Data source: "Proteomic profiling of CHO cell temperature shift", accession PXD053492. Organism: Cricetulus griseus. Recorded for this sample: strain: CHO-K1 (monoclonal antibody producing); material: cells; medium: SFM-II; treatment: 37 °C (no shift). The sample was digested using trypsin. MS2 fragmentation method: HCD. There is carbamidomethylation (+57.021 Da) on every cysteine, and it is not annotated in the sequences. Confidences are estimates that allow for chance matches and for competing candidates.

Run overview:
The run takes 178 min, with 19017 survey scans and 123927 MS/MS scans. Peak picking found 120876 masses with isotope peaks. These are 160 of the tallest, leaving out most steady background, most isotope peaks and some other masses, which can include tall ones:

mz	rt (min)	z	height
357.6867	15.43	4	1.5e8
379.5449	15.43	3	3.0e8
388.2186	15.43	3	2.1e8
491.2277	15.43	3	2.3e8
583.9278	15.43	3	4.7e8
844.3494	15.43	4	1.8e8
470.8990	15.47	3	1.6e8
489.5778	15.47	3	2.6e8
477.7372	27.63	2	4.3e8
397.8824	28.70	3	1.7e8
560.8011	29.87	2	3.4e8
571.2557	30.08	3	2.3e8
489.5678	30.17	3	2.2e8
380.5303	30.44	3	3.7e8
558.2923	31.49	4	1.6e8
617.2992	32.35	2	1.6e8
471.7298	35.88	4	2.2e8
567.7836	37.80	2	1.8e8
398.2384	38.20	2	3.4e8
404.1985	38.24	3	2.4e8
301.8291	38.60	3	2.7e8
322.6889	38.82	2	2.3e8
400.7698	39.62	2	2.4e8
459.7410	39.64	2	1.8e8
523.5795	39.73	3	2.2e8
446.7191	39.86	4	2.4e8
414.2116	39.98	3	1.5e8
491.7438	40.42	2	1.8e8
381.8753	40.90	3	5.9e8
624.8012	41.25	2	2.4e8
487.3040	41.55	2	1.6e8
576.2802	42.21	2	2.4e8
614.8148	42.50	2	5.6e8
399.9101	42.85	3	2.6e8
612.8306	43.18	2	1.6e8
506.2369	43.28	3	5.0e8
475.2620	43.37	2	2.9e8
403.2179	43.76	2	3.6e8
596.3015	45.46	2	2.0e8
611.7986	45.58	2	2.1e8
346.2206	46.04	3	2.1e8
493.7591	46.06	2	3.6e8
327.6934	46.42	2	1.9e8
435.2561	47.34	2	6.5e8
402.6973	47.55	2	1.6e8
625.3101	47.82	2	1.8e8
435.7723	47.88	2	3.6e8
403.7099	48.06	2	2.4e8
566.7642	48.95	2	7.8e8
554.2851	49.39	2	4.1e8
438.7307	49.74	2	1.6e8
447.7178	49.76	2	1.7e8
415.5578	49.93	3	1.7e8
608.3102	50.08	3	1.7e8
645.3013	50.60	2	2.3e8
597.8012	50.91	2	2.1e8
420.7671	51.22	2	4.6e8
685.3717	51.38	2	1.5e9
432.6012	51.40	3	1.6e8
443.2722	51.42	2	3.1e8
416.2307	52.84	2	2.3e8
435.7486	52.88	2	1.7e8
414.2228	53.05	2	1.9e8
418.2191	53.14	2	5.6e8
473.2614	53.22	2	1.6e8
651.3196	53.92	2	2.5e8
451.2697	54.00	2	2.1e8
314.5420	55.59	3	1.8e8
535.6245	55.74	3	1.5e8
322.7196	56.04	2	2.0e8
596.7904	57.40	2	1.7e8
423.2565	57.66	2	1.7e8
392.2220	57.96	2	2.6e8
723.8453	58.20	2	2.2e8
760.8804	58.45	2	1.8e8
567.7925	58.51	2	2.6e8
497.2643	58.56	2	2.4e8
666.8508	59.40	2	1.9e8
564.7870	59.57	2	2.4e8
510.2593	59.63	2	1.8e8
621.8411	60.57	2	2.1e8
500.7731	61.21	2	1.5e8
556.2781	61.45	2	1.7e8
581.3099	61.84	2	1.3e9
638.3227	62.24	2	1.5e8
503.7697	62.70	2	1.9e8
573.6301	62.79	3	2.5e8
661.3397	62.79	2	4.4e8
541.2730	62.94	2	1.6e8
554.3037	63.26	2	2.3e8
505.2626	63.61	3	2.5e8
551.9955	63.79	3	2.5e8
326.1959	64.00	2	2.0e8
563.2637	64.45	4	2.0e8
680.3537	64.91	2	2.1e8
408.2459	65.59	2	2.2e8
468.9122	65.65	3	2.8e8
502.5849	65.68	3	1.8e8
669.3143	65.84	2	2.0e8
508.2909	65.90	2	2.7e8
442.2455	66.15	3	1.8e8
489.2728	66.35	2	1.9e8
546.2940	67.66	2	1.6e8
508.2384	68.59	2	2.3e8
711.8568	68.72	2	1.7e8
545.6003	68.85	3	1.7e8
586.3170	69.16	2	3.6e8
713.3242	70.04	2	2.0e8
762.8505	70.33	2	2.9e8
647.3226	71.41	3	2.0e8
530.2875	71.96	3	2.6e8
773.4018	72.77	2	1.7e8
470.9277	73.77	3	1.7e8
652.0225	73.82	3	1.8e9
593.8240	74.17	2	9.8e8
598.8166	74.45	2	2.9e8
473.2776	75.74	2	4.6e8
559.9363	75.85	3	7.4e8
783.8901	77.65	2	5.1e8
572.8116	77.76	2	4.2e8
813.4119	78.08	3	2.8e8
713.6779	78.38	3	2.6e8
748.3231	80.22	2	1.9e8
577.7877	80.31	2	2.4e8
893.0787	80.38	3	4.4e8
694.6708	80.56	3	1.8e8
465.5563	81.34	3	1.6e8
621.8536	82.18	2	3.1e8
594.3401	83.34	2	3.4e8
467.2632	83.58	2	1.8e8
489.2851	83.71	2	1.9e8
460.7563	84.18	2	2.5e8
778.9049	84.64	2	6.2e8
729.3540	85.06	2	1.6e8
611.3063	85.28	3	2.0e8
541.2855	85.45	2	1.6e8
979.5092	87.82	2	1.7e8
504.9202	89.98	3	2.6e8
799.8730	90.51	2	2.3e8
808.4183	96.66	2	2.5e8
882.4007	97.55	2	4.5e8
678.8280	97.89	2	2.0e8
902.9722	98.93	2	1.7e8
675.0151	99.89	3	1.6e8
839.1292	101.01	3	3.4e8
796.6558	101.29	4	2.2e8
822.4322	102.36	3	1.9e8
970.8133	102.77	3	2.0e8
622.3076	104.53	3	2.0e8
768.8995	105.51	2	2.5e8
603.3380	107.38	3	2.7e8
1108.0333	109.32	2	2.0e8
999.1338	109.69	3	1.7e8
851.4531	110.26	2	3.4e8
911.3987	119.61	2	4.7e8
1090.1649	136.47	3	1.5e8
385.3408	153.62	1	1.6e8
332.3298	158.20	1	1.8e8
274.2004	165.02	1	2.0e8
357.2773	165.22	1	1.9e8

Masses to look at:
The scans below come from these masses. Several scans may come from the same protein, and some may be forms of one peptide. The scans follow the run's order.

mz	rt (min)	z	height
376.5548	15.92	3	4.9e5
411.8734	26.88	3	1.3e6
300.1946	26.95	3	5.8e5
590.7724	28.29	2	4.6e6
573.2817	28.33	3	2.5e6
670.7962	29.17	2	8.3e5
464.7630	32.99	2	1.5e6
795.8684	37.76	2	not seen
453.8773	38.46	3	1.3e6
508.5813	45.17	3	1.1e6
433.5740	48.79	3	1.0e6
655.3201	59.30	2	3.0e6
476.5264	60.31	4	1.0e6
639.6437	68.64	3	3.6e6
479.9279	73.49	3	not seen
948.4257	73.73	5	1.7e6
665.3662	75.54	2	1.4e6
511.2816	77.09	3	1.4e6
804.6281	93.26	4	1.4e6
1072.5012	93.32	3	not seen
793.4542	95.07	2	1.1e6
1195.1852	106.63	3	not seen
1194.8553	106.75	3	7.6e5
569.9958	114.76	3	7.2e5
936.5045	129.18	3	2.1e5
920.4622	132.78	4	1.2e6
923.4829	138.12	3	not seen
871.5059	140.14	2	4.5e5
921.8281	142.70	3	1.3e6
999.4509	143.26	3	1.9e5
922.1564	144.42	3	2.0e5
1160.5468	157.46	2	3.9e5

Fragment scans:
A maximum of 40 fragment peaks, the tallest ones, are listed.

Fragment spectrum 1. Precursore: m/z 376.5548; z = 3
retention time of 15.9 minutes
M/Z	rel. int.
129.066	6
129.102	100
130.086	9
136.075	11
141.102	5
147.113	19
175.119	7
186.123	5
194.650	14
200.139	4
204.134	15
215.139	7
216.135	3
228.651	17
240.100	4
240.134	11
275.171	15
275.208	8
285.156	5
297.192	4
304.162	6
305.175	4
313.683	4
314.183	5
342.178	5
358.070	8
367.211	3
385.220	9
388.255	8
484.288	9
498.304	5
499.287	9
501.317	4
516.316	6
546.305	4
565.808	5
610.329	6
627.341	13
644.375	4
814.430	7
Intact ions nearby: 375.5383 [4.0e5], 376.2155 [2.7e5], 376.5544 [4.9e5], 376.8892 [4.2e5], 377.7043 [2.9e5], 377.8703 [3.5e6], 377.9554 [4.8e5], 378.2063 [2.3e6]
Ions assigned:
129.10 → y1-18
130.09 → y1-17
147.11 → y1
186.12 → y2-18
200.14 → b2
204.13 → y2
240.13 → b3-17
275.17 → y3
285.16 → int(GVQ)
314.18 → int(KGAG)
367.21 → b5-18
385.22 → b5
388.26 → y4
484.29 → b6
499.29 → y5-17
516.32 → y5
627.34 → y6-17
644.38 → y6
Best hit: AKGAGVQQLAGK
Est. probability: 99%

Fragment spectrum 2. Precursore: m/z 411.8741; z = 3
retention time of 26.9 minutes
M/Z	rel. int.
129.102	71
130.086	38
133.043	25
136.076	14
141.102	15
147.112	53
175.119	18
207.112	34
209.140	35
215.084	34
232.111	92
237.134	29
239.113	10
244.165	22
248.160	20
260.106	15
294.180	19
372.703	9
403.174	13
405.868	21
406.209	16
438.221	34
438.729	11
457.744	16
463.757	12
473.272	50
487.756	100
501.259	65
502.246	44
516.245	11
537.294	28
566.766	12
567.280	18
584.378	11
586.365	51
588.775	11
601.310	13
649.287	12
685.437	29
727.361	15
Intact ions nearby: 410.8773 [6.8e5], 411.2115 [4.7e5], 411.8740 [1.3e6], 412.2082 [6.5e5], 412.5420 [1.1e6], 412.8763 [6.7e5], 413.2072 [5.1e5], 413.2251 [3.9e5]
Ions assigned:
129.10 → y1-18
130.09 → y1-17
133.04 → a1
147.11 → y1
232.11 → a2
248.16 → y2
260.11 → b2
372.70 → y6^2
403.17 → int(MRD)
405.87 → prec-18^3
438.22 → y7^2
473.27 → y4
487.76 → y8^2
502.25 → int(VMRD)
537.29 → y9^2
Best hit: CVVMRDPQTK
Est. probability: 99%

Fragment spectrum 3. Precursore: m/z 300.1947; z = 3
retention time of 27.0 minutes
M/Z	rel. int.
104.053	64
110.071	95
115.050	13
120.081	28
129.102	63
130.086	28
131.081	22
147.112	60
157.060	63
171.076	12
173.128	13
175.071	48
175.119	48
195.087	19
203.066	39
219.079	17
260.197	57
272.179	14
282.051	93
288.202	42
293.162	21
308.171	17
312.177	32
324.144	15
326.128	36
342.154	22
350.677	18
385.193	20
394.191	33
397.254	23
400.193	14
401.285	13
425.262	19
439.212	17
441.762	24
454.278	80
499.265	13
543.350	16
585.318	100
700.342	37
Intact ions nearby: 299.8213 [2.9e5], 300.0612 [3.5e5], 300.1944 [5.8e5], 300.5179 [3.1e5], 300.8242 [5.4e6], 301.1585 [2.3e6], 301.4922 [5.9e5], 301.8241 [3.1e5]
Ions assigned:
129.10 → y1-18
130.09 → y1-17
147.11 → y1
260.20 → y2
272.18 → y5^2
543.35 → y5
Best hit: NIKPSVIK
Est. probability: 90%
Likely co-fragmented peptide: ISDMGHLK (3+, m/z 300.82): y3 397.25, y4 454.28, y5 585.32, y6 700.34

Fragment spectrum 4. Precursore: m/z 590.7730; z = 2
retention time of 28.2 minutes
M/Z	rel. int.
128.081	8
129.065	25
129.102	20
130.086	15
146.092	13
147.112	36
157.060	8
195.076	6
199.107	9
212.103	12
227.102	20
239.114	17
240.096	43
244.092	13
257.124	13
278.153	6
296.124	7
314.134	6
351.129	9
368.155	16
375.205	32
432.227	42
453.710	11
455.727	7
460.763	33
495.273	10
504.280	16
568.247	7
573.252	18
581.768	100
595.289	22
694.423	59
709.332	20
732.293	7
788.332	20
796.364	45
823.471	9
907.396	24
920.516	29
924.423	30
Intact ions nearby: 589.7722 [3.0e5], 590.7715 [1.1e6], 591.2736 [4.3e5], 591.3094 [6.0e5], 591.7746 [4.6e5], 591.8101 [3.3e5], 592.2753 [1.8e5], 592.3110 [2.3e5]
Ions assigned:
129.10 → y1-18
130.09 → y1-17
147.11 → y1
239.11 → b2-18
240.10 → b2-17
257.12 → b2
278.15 → y2
368.16 → b3-17
375.21 → y3
432.23 → y4
453.71 → y8-18^2
568.25 → b5-18
581.77 → prec-18^2
595.29 → y5
709.33 → y6
732.29 → b6-17
788.33 → b7-18
796.36 → y7
907.40 → y8-17
924.42 → y8
Best hit: QQQSNYGPMK
Est. probability: 99%

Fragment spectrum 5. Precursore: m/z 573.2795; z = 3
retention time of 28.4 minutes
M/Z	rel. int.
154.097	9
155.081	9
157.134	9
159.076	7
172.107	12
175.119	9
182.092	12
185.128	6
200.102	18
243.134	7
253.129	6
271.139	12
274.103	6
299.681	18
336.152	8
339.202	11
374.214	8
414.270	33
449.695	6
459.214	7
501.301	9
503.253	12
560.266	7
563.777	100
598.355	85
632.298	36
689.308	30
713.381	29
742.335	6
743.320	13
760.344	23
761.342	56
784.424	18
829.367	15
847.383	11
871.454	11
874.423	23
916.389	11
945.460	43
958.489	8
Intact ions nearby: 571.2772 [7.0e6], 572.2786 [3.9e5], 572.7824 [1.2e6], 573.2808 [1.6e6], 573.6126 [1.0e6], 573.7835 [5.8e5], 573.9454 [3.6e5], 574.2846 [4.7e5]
Ions assigned:
155.08 → int(PG)
159.08 → int(AS)
274.10 → int(GSE)
299.68 → y6^2
336.15 → b7-18^2
414.27 → y4
459.21 → b5
501.30 → y5
560.27 → b6
598.36 → y6
689.31 → b7
713.38 → y7
742.34 → b8-18
743.32 → b8-17
760.34 → b8
784.42 → y8
829.37 → b9-18
847.38 → b9
871.45 → y9
916.39 → b10-18
958.49 → y10
Best hit: KGGSETEASSADPSPGIK
Est. probability: 99%
Likely co-fragmented peptide: QAALEEEQAR (2+, m/z 572.78): y1 175.12, b2 200.10, b3 271.14, y3 374.21, y4 503.25, y5 632.30, y6 761.34, y7 874.42, y8 945.46

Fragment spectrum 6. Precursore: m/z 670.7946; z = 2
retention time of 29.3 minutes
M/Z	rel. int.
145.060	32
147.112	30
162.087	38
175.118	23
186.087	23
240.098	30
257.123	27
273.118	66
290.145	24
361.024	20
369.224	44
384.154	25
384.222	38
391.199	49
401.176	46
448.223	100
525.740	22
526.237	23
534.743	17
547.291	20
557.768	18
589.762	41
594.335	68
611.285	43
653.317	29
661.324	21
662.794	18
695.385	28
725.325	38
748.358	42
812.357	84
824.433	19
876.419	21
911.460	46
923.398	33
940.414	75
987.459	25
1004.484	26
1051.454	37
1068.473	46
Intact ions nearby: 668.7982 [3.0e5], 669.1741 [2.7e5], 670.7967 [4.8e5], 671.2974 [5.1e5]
Ions assigned:
145.06 → b2
147.11 → y1
186.09 → int(GQ)
257.12 → int(QQ)
273.12 → b3
384.15 → b4-17
384.22 → y4-64
391.20 → y3
401.18 → b4
448.22 → y4
525.74 → y9-18^2
534.74 → y9^2
589.76 → y10-18^2
611.29 → y5
661.32 → y6-64
725.33 → y6
748.36 → y7-64
812.36 → y7
876.42 → y8-64
923.40 → y8-17
940.41 → y8
1051.45 → y9-17
1068.47 → y9
Best hit: SGQQQSNYGPM(ox)K
Est. probability: 95%

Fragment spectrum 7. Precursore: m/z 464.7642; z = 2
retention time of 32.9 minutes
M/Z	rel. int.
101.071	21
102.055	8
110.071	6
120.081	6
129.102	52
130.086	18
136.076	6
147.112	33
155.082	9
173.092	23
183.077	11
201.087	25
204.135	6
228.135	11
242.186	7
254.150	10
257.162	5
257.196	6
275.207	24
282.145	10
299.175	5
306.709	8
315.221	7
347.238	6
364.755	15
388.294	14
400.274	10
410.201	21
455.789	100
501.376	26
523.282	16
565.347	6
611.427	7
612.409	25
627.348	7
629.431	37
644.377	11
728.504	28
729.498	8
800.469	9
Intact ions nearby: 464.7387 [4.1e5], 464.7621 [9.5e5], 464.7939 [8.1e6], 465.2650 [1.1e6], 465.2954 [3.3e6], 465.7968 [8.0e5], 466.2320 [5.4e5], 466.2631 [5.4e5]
Relative to scan 1, the neutral mass is about 199.13 Da lighter. Recurring here: that scan's y1, y2 and y6.
Ions assigned:
101.07 → a2
129.10 → y1-18
130.09 → y1-17
147.11 → y1
204.14 → y2
257.16 → y3-18
627.35 → y6-17
644.38 → y6
800.47 → y8
Best hit: GAGVQQLAGK
Est. probability: 90%
Likely co-fragmented peptide: EAVQLLKK (2+, m/z 464.79): b2 201.09, y2 275.21, y3 388.29, y4 501.38, y5 629.43, y6 728.50

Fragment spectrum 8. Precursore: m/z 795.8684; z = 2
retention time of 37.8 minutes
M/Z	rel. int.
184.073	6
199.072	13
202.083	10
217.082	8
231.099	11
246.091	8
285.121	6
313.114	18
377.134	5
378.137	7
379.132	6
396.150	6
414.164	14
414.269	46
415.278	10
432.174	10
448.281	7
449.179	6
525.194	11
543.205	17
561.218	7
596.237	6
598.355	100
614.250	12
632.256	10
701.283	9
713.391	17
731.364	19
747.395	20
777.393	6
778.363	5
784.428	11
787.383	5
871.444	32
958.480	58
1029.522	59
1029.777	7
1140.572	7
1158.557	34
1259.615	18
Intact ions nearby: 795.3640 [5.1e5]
Ions assigned:
184.07 → b3-18
199.07 → int(SE-18)
202.08 → b3
217.08 → int(SE)
231.10 → int(ET)
313.11 → b4-18
414.16 → b5-18
414.27 → y4
432.17 → b5
543.21 → b6-18
561.22 → b6
598.36 → y6
614.25 → b7-18
632.26 → b7
701.28 → b8-18
713.39 → y7
784.43 → y8
871.44 → y9
958.48 → y10
1029.52 → y11
1140.57 → y12-18
1158.56 → y12
1259.62 → y13
Best hit: GGSETEASSADPSPGIK at M+1
Est. probability: 99%

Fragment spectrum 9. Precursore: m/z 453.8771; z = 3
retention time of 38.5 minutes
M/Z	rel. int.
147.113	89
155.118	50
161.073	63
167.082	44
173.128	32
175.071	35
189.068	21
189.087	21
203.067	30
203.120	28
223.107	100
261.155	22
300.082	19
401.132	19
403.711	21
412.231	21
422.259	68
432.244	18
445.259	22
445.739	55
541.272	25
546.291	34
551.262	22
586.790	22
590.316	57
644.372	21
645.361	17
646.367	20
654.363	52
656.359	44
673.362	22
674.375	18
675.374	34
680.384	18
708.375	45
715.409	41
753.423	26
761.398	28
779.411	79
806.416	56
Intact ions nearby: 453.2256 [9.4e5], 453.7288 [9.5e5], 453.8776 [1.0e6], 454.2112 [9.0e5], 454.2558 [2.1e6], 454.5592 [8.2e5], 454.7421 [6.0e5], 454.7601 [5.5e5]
Ions assigned:
147.11 → y1
161.07 → a2
189.07 → b2
412.23 → y3
541.27 → y4
654.36 → y5
753.42 → y6
Best hit: GMDDSTVLEHQK
Est. probability: 99%

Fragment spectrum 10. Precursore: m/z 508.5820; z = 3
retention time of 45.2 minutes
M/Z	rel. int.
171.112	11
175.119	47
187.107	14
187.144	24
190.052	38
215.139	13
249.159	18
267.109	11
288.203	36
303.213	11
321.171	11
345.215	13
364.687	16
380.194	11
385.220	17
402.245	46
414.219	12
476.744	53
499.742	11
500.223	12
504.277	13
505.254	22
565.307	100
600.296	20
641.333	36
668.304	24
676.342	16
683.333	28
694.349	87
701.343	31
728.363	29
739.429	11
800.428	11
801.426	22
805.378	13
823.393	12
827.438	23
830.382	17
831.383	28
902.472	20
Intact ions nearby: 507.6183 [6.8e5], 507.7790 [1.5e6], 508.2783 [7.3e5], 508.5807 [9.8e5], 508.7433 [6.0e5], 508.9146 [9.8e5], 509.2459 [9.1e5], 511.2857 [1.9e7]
Ions assigned:
171.11 → int(GI)
175.12 → y1
288.20 → y2
385.22 → y3-17
402.25 → y3
565.31 → y4
600.30 → b6
676.34 → y5-18
683.33 → b7-18
694.35 → y5
701.34 → b7
805.38 → y6-18
823.39 → y6
830.38 → b8
Best hit: GGIKEDTEEYNLR
Est. probability: 99%

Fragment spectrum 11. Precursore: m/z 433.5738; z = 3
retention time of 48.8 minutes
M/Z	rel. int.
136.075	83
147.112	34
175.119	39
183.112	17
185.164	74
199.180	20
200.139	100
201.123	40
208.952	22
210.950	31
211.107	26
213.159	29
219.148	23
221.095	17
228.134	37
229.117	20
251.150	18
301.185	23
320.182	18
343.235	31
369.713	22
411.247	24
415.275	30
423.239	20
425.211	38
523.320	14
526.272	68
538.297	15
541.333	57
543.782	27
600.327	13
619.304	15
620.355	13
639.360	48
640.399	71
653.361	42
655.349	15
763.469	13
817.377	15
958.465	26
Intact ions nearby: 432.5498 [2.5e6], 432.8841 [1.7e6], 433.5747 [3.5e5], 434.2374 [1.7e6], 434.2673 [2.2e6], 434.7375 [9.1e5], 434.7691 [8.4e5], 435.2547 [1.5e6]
Ions assigned:
136.08 → imm. Y
175.12 → y1
185.16 → a2
213.16 → b2
425.21 → y3
538.30 → y4
543.78 → y8^2
600.33 → y9^2
958.47 → y7
Best hit: VLKEQYLSYR
Est. probability: 99%

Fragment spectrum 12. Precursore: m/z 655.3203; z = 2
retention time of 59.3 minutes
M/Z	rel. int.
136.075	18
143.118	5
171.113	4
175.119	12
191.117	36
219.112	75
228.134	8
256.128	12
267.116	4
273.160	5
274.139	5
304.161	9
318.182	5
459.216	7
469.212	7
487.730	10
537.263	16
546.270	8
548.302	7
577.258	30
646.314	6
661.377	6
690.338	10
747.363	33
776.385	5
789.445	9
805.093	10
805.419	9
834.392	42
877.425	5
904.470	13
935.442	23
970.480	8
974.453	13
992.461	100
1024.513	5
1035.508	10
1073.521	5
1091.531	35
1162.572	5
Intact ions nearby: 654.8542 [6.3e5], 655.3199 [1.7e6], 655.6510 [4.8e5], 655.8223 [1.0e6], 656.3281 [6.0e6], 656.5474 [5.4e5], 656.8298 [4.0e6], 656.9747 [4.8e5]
Ions assigned:
143.12 → int(AV-28)
171.11 → int(AV)
175.12 → y1
191.12 → a2
219.11 → b2
228.13 → int(AVG)
304.16 → y2
318.18 → b3
459.22 → y9-18^2
487.73 → y10-18^2
537.26 → y11-18^2
546.27 → y11^2
577.26 → y5
646.31 → prec-18^2
690.34 → y6
747.36 → y7
834.39 → y8
935.44 → y9
974.45 → y10-18
992.46 → y10
1073.52 → y11-18
1091.53 → y11
1162.57 → y12
Best hit: FAVGTSGLGSEER
Est. probability: 99%

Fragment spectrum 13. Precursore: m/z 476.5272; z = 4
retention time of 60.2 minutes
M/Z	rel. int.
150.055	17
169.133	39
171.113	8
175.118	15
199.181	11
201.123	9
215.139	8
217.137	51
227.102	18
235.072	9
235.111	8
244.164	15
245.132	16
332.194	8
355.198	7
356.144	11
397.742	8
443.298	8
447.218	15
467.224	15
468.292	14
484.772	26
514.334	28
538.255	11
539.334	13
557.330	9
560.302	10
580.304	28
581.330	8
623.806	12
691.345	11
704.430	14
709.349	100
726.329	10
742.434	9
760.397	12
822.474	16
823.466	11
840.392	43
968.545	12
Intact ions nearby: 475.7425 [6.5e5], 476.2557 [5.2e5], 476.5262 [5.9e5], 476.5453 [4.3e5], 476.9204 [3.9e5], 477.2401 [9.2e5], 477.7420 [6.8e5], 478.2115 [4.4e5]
Ions assigned:
244.16 → y2
443.30 → y4
484.77 → y9^2
514.33 → y5
581.33 → b11^2
742.43 → y7
822.47 → b8
968.55 → y9
Best hit: IPEKPSLGLPEEVAAKPK
Est. probability: 90%

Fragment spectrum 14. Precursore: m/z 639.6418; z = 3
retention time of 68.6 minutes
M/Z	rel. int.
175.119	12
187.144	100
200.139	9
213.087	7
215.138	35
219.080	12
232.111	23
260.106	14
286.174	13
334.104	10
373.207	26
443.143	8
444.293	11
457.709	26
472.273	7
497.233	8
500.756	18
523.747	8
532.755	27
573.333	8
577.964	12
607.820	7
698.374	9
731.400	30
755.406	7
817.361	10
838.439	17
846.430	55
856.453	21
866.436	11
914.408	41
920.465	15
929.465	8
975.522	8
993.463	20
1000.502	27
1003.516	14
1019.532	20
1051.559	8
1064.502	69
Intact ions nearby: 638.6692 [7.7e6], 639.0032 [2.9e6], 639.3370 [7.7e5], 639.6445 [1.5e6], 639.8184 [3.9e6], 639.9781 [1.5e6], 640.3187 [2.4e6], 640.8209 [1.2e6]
Ions assigned:
373.21 → y3
443.14 → int(PDDD)
457.71 → y8^2
472.27 → y4
698.37 → b6
755.41 → b7
817.36 → y7
838.44 → b8-18
856.45 → b8
914.41 → y8
975.52 → a9
1003.52 → b9
Best hit: LRDLAEGTFPDDDVPEK
Est. probability: 90%

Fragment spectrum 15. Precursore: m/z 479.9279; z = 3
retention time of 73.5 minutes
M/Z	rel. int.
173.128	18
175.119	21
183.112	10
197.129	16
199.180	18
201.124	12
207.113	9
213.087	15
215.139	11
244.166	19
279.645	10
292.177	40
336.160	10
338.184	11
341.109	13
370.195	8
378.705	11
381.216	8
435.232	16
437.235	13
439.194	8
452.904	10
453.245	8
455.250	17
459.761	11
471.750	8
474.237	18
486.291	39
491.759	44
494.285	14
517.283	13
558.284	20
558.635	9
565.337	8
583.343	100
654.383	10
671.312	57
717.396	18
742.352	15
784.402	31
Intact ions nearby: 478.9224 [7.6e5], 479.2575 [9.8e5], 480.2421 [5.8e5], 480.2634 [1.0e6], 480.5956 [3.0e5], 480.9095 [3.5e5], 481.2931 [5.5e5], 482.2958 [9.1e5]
Ions assigned:
173.13 → a2
183.11 → b2-18
201.12 → b2
292.18 → y5^2
336.16 → b6^2
338.18 → b3
486.29 → y4
565.34 → y5-18
583.34 → y5
654.38 → y6
671.31 → b6
784.40 → b7
Best hit: LSHAFDLAPPLEK
Est. probability: 99%

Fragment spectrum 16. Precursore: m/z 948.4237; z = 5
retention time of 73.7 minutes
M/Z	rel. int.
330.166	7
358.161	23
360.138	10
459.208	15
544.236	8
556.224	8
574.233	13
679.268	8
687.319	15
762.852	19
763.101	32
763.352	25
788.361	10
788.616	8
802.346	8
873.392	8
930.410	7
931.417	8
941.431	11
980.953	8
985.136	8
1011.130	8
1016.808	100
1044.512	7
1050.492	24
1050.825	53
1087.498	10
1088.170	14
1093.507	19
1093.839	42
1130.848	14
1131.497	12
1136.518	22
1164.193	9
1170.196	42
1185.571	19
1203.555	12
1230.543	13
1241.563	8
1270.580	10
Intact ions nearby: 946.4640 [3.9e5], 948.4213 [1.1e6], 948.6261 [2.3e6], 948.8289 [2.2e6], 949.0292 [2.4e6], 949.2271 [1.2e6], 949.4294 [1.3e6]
Ions assigned: no assignments
Best hit: no confident match

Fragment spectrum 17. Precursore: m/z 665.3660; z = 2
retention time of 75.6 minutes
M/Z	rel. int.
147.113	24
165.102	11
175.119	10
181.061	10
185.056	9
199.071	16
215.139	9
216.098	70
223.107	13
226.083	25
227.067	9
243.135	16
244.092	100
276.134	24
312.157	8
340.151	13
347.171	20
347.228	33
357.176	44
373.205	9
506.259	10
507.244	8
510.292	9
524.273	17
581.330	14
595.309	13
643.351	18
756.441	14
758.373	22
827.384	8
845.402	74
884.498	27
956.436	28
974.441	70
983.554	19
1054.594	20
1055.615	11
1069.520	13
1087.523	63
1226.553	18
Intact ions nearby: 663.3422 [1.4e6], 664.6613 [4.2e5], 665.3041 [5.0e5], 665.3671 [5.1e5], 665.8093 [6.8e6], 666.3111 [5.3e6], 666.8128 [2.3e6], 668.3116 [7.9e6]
Ions assigned:
175.12 → y1
276.13 → b2
347.17 → b3
643.35 → y6
756.44 → y7
884.50 → y8
983.55 → y9
1054.59 → y10
Best hit: FQAVQISGLNPR
Est. probability: 99%

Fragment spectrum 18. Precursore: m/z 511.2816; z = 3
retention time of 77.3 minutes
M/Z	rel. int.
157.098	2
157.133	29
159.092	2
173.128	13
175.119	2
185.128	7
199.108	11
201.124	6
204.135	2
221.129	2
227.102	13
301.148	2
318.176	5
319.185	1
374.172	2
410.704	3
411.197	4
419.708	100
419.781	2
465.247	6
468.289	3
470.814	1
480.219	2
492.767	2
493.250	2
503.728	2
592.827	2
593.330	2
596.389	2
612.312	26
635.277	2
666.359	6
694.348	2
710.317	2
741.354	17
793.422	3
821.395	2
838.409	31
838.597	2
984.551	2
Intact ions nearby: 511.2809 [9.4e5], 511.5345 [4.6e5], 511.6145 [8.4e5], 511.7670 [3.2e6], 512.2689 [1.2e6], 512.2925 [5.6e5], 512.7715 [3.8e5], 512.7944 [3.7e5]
Ions assigned:
173.13 → a2
175.12 → y1
201.12 → b2
468.29 → y4
492.77 → y8^2
592.83 → y10^2
593.33 → y10^2 13C
596.39 → y5
666.36 → y11^2
Best hit: SIFTVCLDKPVPR
Est. probability: 90%
Likely co-fragmented peptide: ALPEFFNGK (2+, m/z 511.77): b2 185.13, y2 204.14, y3 318.18, y4 465.25, y5 612.31, y6 741.35, y7 838.41

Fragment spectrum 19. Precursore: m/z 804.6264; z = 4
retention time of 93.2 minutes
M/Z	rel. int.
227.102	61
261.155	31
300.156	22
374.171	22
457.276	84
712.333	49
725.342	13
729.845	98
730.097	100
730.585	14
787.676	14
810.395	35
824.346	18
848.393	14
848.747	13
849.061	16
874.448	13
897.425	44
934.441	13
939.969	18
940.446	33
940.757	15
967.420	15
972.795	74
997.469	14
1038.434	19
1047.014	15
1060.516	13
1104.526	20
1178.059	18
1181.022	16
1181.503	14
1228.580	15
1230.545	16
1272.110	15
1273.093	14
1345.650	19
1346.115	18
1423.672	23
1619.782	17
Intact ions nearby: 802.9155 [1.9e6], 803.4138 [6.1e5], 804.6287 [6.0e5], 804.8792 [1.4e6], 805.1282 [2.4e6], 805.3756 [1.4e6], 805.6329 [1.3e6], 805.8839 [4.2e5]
Ions assigned:
227.10 → int(PE)
261.16 → y2
300.16 → b3
374.17 → int(PEF)
457.28 → y4
712.33 → y12^2
729.85 → y25^4
730.10 → y25^4 13C
810.40 → y14^2
848.39 → y22^3
874.45 → y15^2
897.43 → y23^3
939.97 → y16^2
940.45 → y24^3
972.80 → y25^3
997.47 → y17^2
1047.01 → y18^2
1060.52 → y9
1104.53 → y19^2
1178.06 → y20^2
1228.58 → y21^2
1272.11 → y22^2
1345.65 → y23^2
1423.67 → y12
1619.78 → y14
Best hit: DALPEFSTFDVDMKPVPHESCQEVPVNK
Est. probability: 99%

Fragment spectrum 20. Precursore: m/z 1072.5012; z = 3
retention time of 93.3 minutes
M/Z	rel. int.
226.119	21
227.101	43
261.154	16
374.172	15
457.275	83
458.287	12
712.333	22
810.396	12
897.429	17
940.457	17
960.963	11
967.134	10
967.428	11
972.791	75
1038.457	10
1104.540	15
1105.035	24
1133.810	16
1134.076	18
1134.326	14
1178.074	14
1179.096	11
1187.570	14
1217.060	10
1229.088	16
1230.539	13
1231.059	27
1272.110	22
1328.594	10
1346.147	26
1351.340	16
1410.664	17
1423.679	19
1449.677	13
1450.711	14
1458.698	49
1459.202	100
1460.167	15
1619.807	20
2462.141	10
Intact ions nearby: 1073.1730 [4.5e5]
Same neutral mass as scan 19, at another charge and at about the same time. The peaks in common include scan 19's y4, y12, y12^2, y14, y14^2, y19^2, y20^2 and y22^2.
Ions assigned:
261.15 → y2
374.17 → int(PEF)
457.28 → y4
712.33 → y12^2
810.40 → y14^2
1104.54 → y19^2
1105.04 → y19^2 13C
1178.07 → y20^2
1272.11 → y22^2
1423.68 → y12
1449.68 → y25-18^2
1458.70 → y25^2
1459.20 → y25^2 13C
1619.81 → y14
Best hit: DALPEFSTFDVDMKPVPHESCQEVPVNK
Est. probability: 90%

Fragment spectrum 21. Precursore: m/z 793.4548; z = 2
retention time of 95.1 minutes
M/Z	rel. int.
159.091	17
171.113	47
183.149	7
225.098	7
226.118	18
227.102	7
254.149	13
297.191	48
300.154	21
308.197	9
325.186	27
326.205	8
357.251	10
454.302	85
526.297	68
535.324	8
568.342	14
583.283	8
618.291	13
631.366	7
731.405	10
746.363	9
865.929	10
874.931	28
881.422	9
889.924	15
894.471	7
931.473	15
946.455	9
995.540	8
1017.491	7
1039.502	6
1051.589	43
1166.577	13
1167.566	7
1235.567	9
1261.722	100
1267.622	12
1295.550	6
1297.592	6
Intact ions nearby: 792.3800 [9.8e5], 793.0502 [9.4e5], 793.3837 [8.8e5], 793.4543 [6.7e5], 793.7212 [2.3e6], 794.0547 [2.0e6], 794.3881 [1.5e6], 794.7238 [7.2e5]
Ions assigned:
226.12 → b3
254.15 → int(PGV)
297.19 → a4
308.20 → int(PLP)
325.19 → b4
526.30 → y9^2
535.32 → b6
631.37 → y11^2
1051.59 → y9
1261.72 → y11
Best hit: APGVPLPPEIQLAQR
Est. probability: 60%
Other possibilities: something else [40%]

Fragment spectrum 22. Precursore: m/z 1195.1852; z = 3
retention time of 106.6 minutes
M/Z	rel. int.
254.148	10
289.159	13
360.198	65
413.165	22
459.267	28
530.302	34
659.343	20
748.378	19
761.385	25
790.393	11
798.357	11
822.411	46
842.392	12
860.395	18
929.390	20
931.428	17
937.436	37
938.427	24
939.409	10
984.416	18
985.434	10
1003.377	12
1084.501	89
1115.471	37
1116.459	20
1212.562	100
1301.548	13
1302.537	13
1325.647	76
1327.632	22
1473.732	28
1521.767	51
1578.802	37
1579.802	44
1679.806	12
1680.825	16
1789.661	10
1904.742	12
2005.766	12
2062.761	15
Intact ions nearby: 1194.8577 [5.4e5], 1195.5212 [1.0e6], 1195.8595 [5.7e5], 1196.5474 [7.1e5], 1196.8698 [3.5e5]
Ions assigned:
254.15 → int(GPV)
289.16 → y2
360.20 → y3
413.17 → b4
459.27 → y4
530.30 → y5
659.34 → y6
761.39 → y13^2
822.41 → y7
937.44 → y8
984.42 → b9
1003.38 → b17^2
1084.50 → y9
1115.47 → b10
1212.56 → y10
1301.55 → b11
1325.65 → y11
1521.77 → y13
1578.80 → y14
1579.80 → y14 13C
1679.81 → y15
1789.66 → b15
1904.74 → b16
2005.77 → b17
2062.76 → b18
Best hit: ADPEADKEQMWDDEEN(deam)TGPVLQFDYEAVANR
Est. probability: 45%
Other possibilities: ADPEADKEQMWDDEENTGPVLQFDYEAVANR at M+1 [25%]; something else [30%]

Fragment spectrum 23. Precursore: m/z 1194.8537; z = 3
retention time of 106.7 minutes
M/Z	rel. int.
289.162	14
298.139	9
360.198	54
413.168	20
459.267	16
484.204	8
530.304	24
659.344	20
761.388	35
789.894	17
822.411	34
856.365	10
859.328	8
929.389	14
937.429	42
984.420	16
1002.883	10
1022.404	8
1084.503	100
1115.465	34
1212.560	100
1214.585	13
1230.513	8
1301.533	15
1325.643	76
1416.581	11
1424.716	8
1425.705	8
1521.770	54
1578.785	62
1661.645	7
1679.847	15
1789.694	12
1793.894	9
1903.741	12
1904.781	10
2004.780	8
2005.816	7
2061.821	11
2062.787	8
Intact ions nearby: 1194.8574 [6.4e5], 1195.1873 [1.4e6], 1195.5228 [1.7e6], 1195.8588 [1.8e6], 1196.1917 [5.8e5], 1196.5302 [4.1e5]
Ions assigned:
289.16 → y2
298.14 → int(PEA)
360.20 → y3
413.17 → b4
459.27 → y4
484.20 → b5
530.30 → y5
659.34 → y6
761.39 → y13^2
789.89 → y14^2
822.41 → y7
856.37 → b8
937.43 → y8
984.42 → b9
1002.88 → b17^2
1022.40 → b18-18^2
1084.50 → y9
1115.47 → b10
1212.56 → y10
1301.53 → b11
1325.64 → y11
1416.58 → b12
1424.72 → y12
1521.77 → y13
1578.79 → y14
1679.85 → y15
1789.69 → b15
1793.89 → y16
1903.74 → b16
2004.78 → b17
2061.82 → b18
Best hit: ADPEADKEQMWDDEENTGPVLQFDYEAVANR
Est. probability: 99%

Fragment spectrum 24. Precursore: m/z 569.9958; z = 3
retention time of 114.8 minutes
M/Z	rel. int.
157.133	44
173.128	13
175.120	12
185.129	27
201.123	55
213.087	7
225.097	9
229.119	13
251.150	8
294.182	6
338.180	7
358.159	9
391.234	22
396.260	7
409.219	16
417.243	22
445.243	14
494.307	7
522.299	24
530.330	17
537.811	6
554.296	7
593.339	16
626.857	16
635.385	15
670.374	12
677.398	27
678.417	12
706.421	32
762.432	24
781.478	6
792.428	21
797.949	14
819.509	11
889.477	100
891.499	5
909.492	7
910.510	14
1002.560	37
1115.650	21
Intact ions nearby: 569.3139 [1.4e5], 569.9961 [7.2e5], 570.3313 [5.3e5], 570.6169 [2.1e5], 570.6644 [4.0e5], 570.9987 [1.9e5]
Ions assigned:
157.13 → a2
175.12 → y1
185.13 → b2
213.09 → int(PD)
225.10 → int(SH)
251.15 → int(HL)
338.18 → int(SHL)
409.22 → int(LASH)
417.24 → y3
445.24 → y7^2
530.33 → y4
593.34 → b6
626.86 → y10^2
670.37 → y11^2
677.40 → y5
706.42 → b7
762.43 → y13^2
792.43 → y6
797.95 → y14^2
819.51 → b8
889.48 → y7
1002.56 → y8
1115.65 → y9
Best hit: LALASHLLPDFLLER
Est. probability: 99%

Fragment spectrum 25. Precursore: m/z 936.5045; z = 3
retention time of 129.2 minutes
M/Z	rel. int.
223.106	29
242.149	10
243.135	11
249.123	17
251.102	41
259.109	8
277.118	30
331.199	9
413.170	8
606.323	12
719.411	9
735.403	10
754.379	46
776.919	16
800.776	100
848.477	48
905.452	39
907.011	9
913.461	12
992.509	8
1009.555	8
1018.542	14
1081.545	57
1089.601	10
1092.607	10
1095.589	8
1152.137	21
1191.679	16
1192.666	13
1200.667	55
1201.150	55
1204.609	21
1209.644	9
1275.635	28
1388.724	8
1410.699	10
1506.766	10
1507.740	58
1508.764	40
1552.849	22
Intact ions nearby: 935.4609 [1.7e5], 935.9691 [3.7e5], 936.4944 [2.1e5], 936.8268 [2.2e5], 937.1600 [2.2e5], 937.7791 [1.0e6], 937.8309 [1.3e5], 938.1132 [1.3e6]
Ions assigned: no assignments
Best hit: unknown

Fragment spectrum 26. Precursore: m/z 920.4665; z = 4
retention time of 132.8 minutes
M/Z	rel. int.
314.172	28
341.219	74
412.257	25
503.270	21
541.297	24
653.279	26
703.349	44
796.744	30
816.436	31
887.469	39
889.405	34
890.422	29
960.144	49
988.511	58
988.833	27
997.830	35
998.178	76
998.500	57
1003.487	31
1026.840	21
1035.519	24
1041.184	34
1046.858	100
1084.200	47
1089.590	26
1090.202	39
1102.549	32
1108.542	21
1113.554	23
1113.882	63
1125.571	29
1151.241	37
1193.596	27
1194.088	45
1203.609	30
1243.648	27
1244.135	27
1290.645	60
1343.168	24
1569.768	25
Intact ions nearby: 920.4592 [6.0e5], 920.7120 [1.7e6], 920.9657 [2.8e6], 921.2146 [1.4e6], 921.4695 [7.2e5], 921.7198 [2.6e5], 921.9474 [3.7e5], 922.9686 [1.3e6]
Ions assigned:
314.17 → int(LAE)
341.22 → b3
412.26 → b4
541.30 → b5
653.28 → y5
889.41 → y7
1046.86 → y27^3
1113.55 → y29^3
1113.88 → y29^3 13C
1151.24 → y30^3
1193.60 → y20^2
1194.09 → y20^2 13C
1569.77 → y27^2
Best hit: VQLAEPDLEQAVHLIQALNNHEDVIHVYDNIE
Est. probability: 60%
Other possibilities: something else [40%]

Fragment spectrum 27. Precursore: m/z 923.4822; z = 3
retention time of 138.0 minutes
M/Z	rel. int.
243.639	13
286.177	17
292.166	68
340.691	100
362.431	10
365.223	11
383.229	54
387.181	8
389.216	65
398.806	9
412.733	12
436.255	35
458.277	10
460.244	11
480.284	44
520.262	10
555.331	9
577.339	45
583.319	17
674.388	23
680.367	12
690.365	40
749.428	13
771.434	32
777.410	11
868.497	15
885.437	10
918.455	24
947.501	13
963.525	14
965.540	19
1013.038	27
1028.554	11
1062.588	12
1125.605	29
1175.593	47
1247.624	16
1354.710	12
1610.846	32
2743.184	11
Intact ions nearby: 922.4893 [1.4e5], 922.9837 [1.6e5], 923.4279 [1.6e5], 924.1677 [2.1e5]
Ions assigned:
387.18 → b4
583.32 → b6
680.37 → b7
749.43 → a8
777.41 → b8
947.50 → y16^2
Best hit: EASVVPPPPPTTFM(ox)RPPREPAQPPR at M+1
Est. probability: 25%
Other possibilities: GGQLQEQLTQQLSQALSSAVAGRLER [10%]; something else [65%]

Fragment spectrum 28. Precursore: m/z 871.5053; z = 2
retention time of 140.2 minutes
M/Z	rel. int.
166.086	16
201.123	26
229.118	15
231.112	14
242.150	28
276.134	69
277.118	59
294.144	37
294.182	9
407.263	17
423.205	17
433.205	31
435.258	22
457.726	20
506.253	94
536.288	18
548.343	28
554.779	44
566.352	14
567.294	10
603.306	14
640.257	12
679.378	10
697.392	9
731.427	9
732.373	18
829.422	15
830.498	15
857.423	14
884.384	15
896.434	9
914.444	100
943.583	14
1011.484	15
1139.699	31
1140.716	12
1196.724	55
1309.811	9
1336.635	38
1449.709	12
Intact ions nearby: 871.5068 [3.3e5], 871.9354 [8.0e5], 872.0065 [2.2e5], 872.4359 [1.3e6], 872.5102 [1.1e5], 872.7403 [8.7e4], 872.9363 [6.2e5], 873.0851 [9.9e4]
Ions assigned:
201.12 → a2
229.12 → b2
433.21 → b4
603.31 → b6
731.43 → y7
830.50 → y8
943.58 → y9
1139.70 → y11
1196.72 → y12
1309.81 → y13
Best hit: DIFGLGPVLVLDAATLK
Est. probability: 90%

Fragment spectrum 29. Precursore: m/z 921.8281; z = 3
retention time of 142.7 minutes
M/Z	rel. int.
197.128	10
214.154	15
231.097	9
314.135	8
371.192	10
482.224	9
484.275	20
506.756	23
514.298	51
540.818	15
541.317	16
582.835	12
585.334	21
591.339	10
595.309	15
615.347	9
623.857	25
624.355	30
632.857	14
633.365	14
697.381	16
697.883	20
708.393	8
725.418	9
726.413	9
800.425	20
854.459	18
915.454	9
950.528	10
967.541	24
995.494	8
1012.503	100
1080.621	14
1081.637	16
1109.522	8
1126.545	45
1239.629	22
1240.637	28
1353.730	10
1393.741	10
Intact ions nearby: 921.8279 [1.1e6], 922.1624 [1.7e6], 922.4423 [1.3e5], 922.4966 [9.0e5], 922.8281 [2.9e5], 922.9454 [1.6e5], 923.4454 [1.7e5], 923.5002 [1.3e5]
Ions assigned:
214.15 → a2
231.10 → int(TE)
371.19 → b3
482.22 → b4-17
484.28 → int(IEQL)
506.76 → y10^2
514.30 → y5
585.33 → y6
595.31 → b5-17
708.39 → b6-17
725.42 → b6
800.43 → y8
854.46 → b7
915.45 → y9
967.54 → b8
1012.50 → y10
1080.62 → b9
1109.52 → y11-17
1126.55 → y11
1239.63 → y12
1240.64 → y12 13C
1393.74 → b12-18
Best hit: QIEQLLELLTTEILNPDSQAPNGVK
Est. probability: 99%

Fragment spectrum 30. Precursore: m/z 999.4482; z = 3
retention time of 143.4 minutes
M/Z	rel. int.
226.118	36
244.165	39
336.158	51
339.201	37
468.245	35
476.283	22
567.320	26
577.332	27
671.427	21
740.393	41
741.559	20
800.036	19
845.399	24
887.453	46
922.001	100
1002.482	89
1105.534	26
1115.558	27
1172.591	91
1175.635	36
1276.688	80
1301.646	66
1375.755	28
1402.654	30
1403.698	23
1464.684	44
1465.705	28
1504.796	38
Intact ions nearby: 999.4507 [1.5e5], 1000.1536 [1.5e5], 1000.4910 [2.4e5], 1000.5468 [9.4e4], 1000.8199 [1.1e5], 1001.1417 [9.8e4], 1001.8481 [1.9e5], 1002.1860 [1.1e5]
Ions assigned: no assignments
Best hit: unknown

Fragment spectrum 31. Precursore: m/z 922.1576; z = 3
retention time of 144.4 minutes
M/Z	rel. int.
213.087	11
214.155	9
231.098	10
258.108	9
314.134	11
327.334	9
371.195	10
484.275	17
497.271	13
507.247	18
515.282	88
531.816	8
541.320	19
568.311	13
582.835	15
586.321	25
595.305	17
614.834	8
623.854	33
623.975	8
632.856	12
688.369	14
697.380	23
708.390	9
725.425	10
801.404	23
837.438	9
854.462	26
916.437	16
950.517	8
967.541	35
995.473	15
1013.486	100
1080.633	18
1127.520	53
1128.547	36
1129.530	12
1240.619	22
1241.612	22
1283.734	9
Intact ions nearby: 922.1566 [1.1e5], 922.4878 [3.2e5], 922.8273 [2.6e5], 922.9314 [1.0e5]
Against scan 29, the neutral mass is about 0.99 Da heavier. Shared peaks include that scan's b3, b6, b7, b8 and b9. Moved by the same mass: that scan's y5 to 515.28, y6 to 586.32, y8 to 801.40, y9 to 916.44, y10 to 1013.49.
Ions assigned:
213.09 → int(PD)
214.16 → a2
231.10 → int(TE)
258.11 → int(EQ)
371.20 → b3
484.28 → int(IEQL)
507.25 → y10^2
515.28 → y5
586.32 → y6
595.31 → b5-17
708.39 → b6-17
725.43 → b6
801.40 → y8
837.44 → b7-17
854.46 → b7
916.44 → y9
950.52 → b8-17
967.54 → b8
995.47 → y10-18
1013.49 → y10
1080.63 → b9
1127.52 → y11
1240.62 → y12
1241.61 → y12 13C
Best hit: QIEQLLELLTTEILNPDSQAPN(deam)GVK
Est. probability: 90%

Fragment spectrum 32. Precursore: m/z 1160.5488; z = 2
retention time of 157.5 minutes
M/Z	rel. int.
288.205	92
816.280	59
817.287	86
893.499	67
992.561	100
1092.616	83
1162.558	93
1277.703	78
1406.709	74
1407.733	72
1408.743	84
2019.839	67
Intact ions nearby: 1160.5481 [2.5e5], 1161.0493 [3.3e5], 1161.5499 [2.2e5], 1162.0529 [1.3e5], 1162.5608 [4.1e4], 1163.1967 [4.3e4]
Ions assigned: no assignments
Best hit: no confident match

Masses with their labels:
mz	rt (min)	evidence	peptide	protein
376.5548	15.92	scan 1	AKGAGVQQLAGK	Rrp1
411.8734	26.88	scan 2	CVVMRDPQTK	Hnrnpa3
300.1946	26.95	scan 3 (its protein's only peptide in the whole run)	NIKPSVIK	Pus3 (rests on one peptide)
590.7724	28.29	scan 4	QQQSNYGPMK	Hnrnpa3
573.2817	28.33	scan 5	KGGSETEASSADPSPGIK	Rrp1
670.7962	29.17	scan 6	SGQQQSNYGPM(ox)K	Hnrnpa3
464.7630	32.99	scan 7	GAGVQQLAGK	Rrp1
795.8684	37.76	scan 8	GGSETEASSADPSPGIK at M+1	Rrp1
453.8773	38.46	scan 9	GMDDSTVLEHQK	Crat
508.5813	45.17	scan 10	GGIKEDTEEYNLR	Hnrnpa3
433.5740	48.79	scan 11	VLKEQYLSYR	Nup58
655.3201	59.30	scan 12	FAVGTSGLGSEER	B3galt6
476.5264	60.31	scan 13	IPEKPSLGLPEEVAAKPK	Mical3
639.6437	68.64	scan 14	LRDLAEGTFPDDDVPEK	Rrp1
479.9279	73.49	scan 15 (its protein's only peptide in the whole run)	LSHAFDLAPPLEK	Tasor2 (rests on one peptide)
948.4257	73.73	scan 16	not assigned	-
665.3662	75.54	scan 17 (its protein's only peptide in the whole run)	FQAVQISGLNPR	Pdf (rests on one peptide)
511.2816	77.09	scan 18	SIFTVCLDKPVPR	Crat
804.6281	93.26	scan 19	DALPEFSTFDVDMKPVPHESCQEVPVNK	Mrpl19
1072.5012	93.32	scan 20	DALPEFSTFDVDMKPVPHESCQEVPVNK	Mrpl19
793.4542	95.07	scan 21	APGVPLPPEIQLAQR (uncertain)	Rrp1, if the peptide is right
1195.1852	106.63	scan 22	ADPEADKEQMWDDEEN(deam)TGPVLQFDYEAVANR (only a guess)	Rrp1, if the peptide is right
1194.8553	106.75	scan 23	ADPEADKEQMWDDEENTGPVLQFDYEAVANR	Rrp1
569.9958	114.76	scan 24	LALASHLLPDFLLER	Ifrd2
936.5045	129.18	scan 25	not assigned	-
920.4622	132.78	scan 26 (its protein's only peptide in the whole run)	VQLAEPDLEQAVHLIQALNNHEDVIHVYDNIE (uncertain)	Translational activator of cytochrome c oxidase 1 (G3HGE9), if the peptide is right (rests on one peptide)
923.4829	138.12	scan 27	EASVVPPPPPTTFM(ox)RPPREPAQPPR at M+1 (only a guess)	Mical3, if the peptide is right
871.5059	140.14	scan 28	DIFGLGPVLVLDAATLK	Ifrd2
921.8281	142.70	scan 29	QIEQLLELLTTEILNPDSQAPNGVK	Rrp1
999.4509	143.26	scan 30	not assigned	-
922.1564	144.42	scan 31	QIEQLLELLTTEILNPDSQAPN(deam)GVK	Rrp1
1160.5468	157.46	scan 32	not assigned	-

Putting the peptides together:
- Scans 1, 5, 7, 8, 14, 23, 29 and 31: 7 peptides of Ribosomal RNA processing 1 (Rrp1, A0A3L7IEK8). These scans cover residues 142-166, 275-305, 330-346, 375-392 and 419-430 of its 439 residues. Scans 21 and 22 may belong here too.
- Scans 2, 4, 6 and 10: 4 peptides of Heterogeneous nuclear ribonucleoprotein A3 (Hnrnpa3, A0A8C2LP26). These scans cover residues 64-73, 131-143 and 337-348 of its 379 residues.
- Scans 9 and 18: 2 peptides of Carnitine O-acetyltransferase (Crat, G3IL47). These scans cover residues 282-294 and 481-492 of its 626 residues.
- Scans 24 and 28: 2 peptides of Interferon-related developmental regulator 2 (Ifrd2, A0A8C2LXX2). These scans cover residues 101-115 and 390-406 of its 441 residues.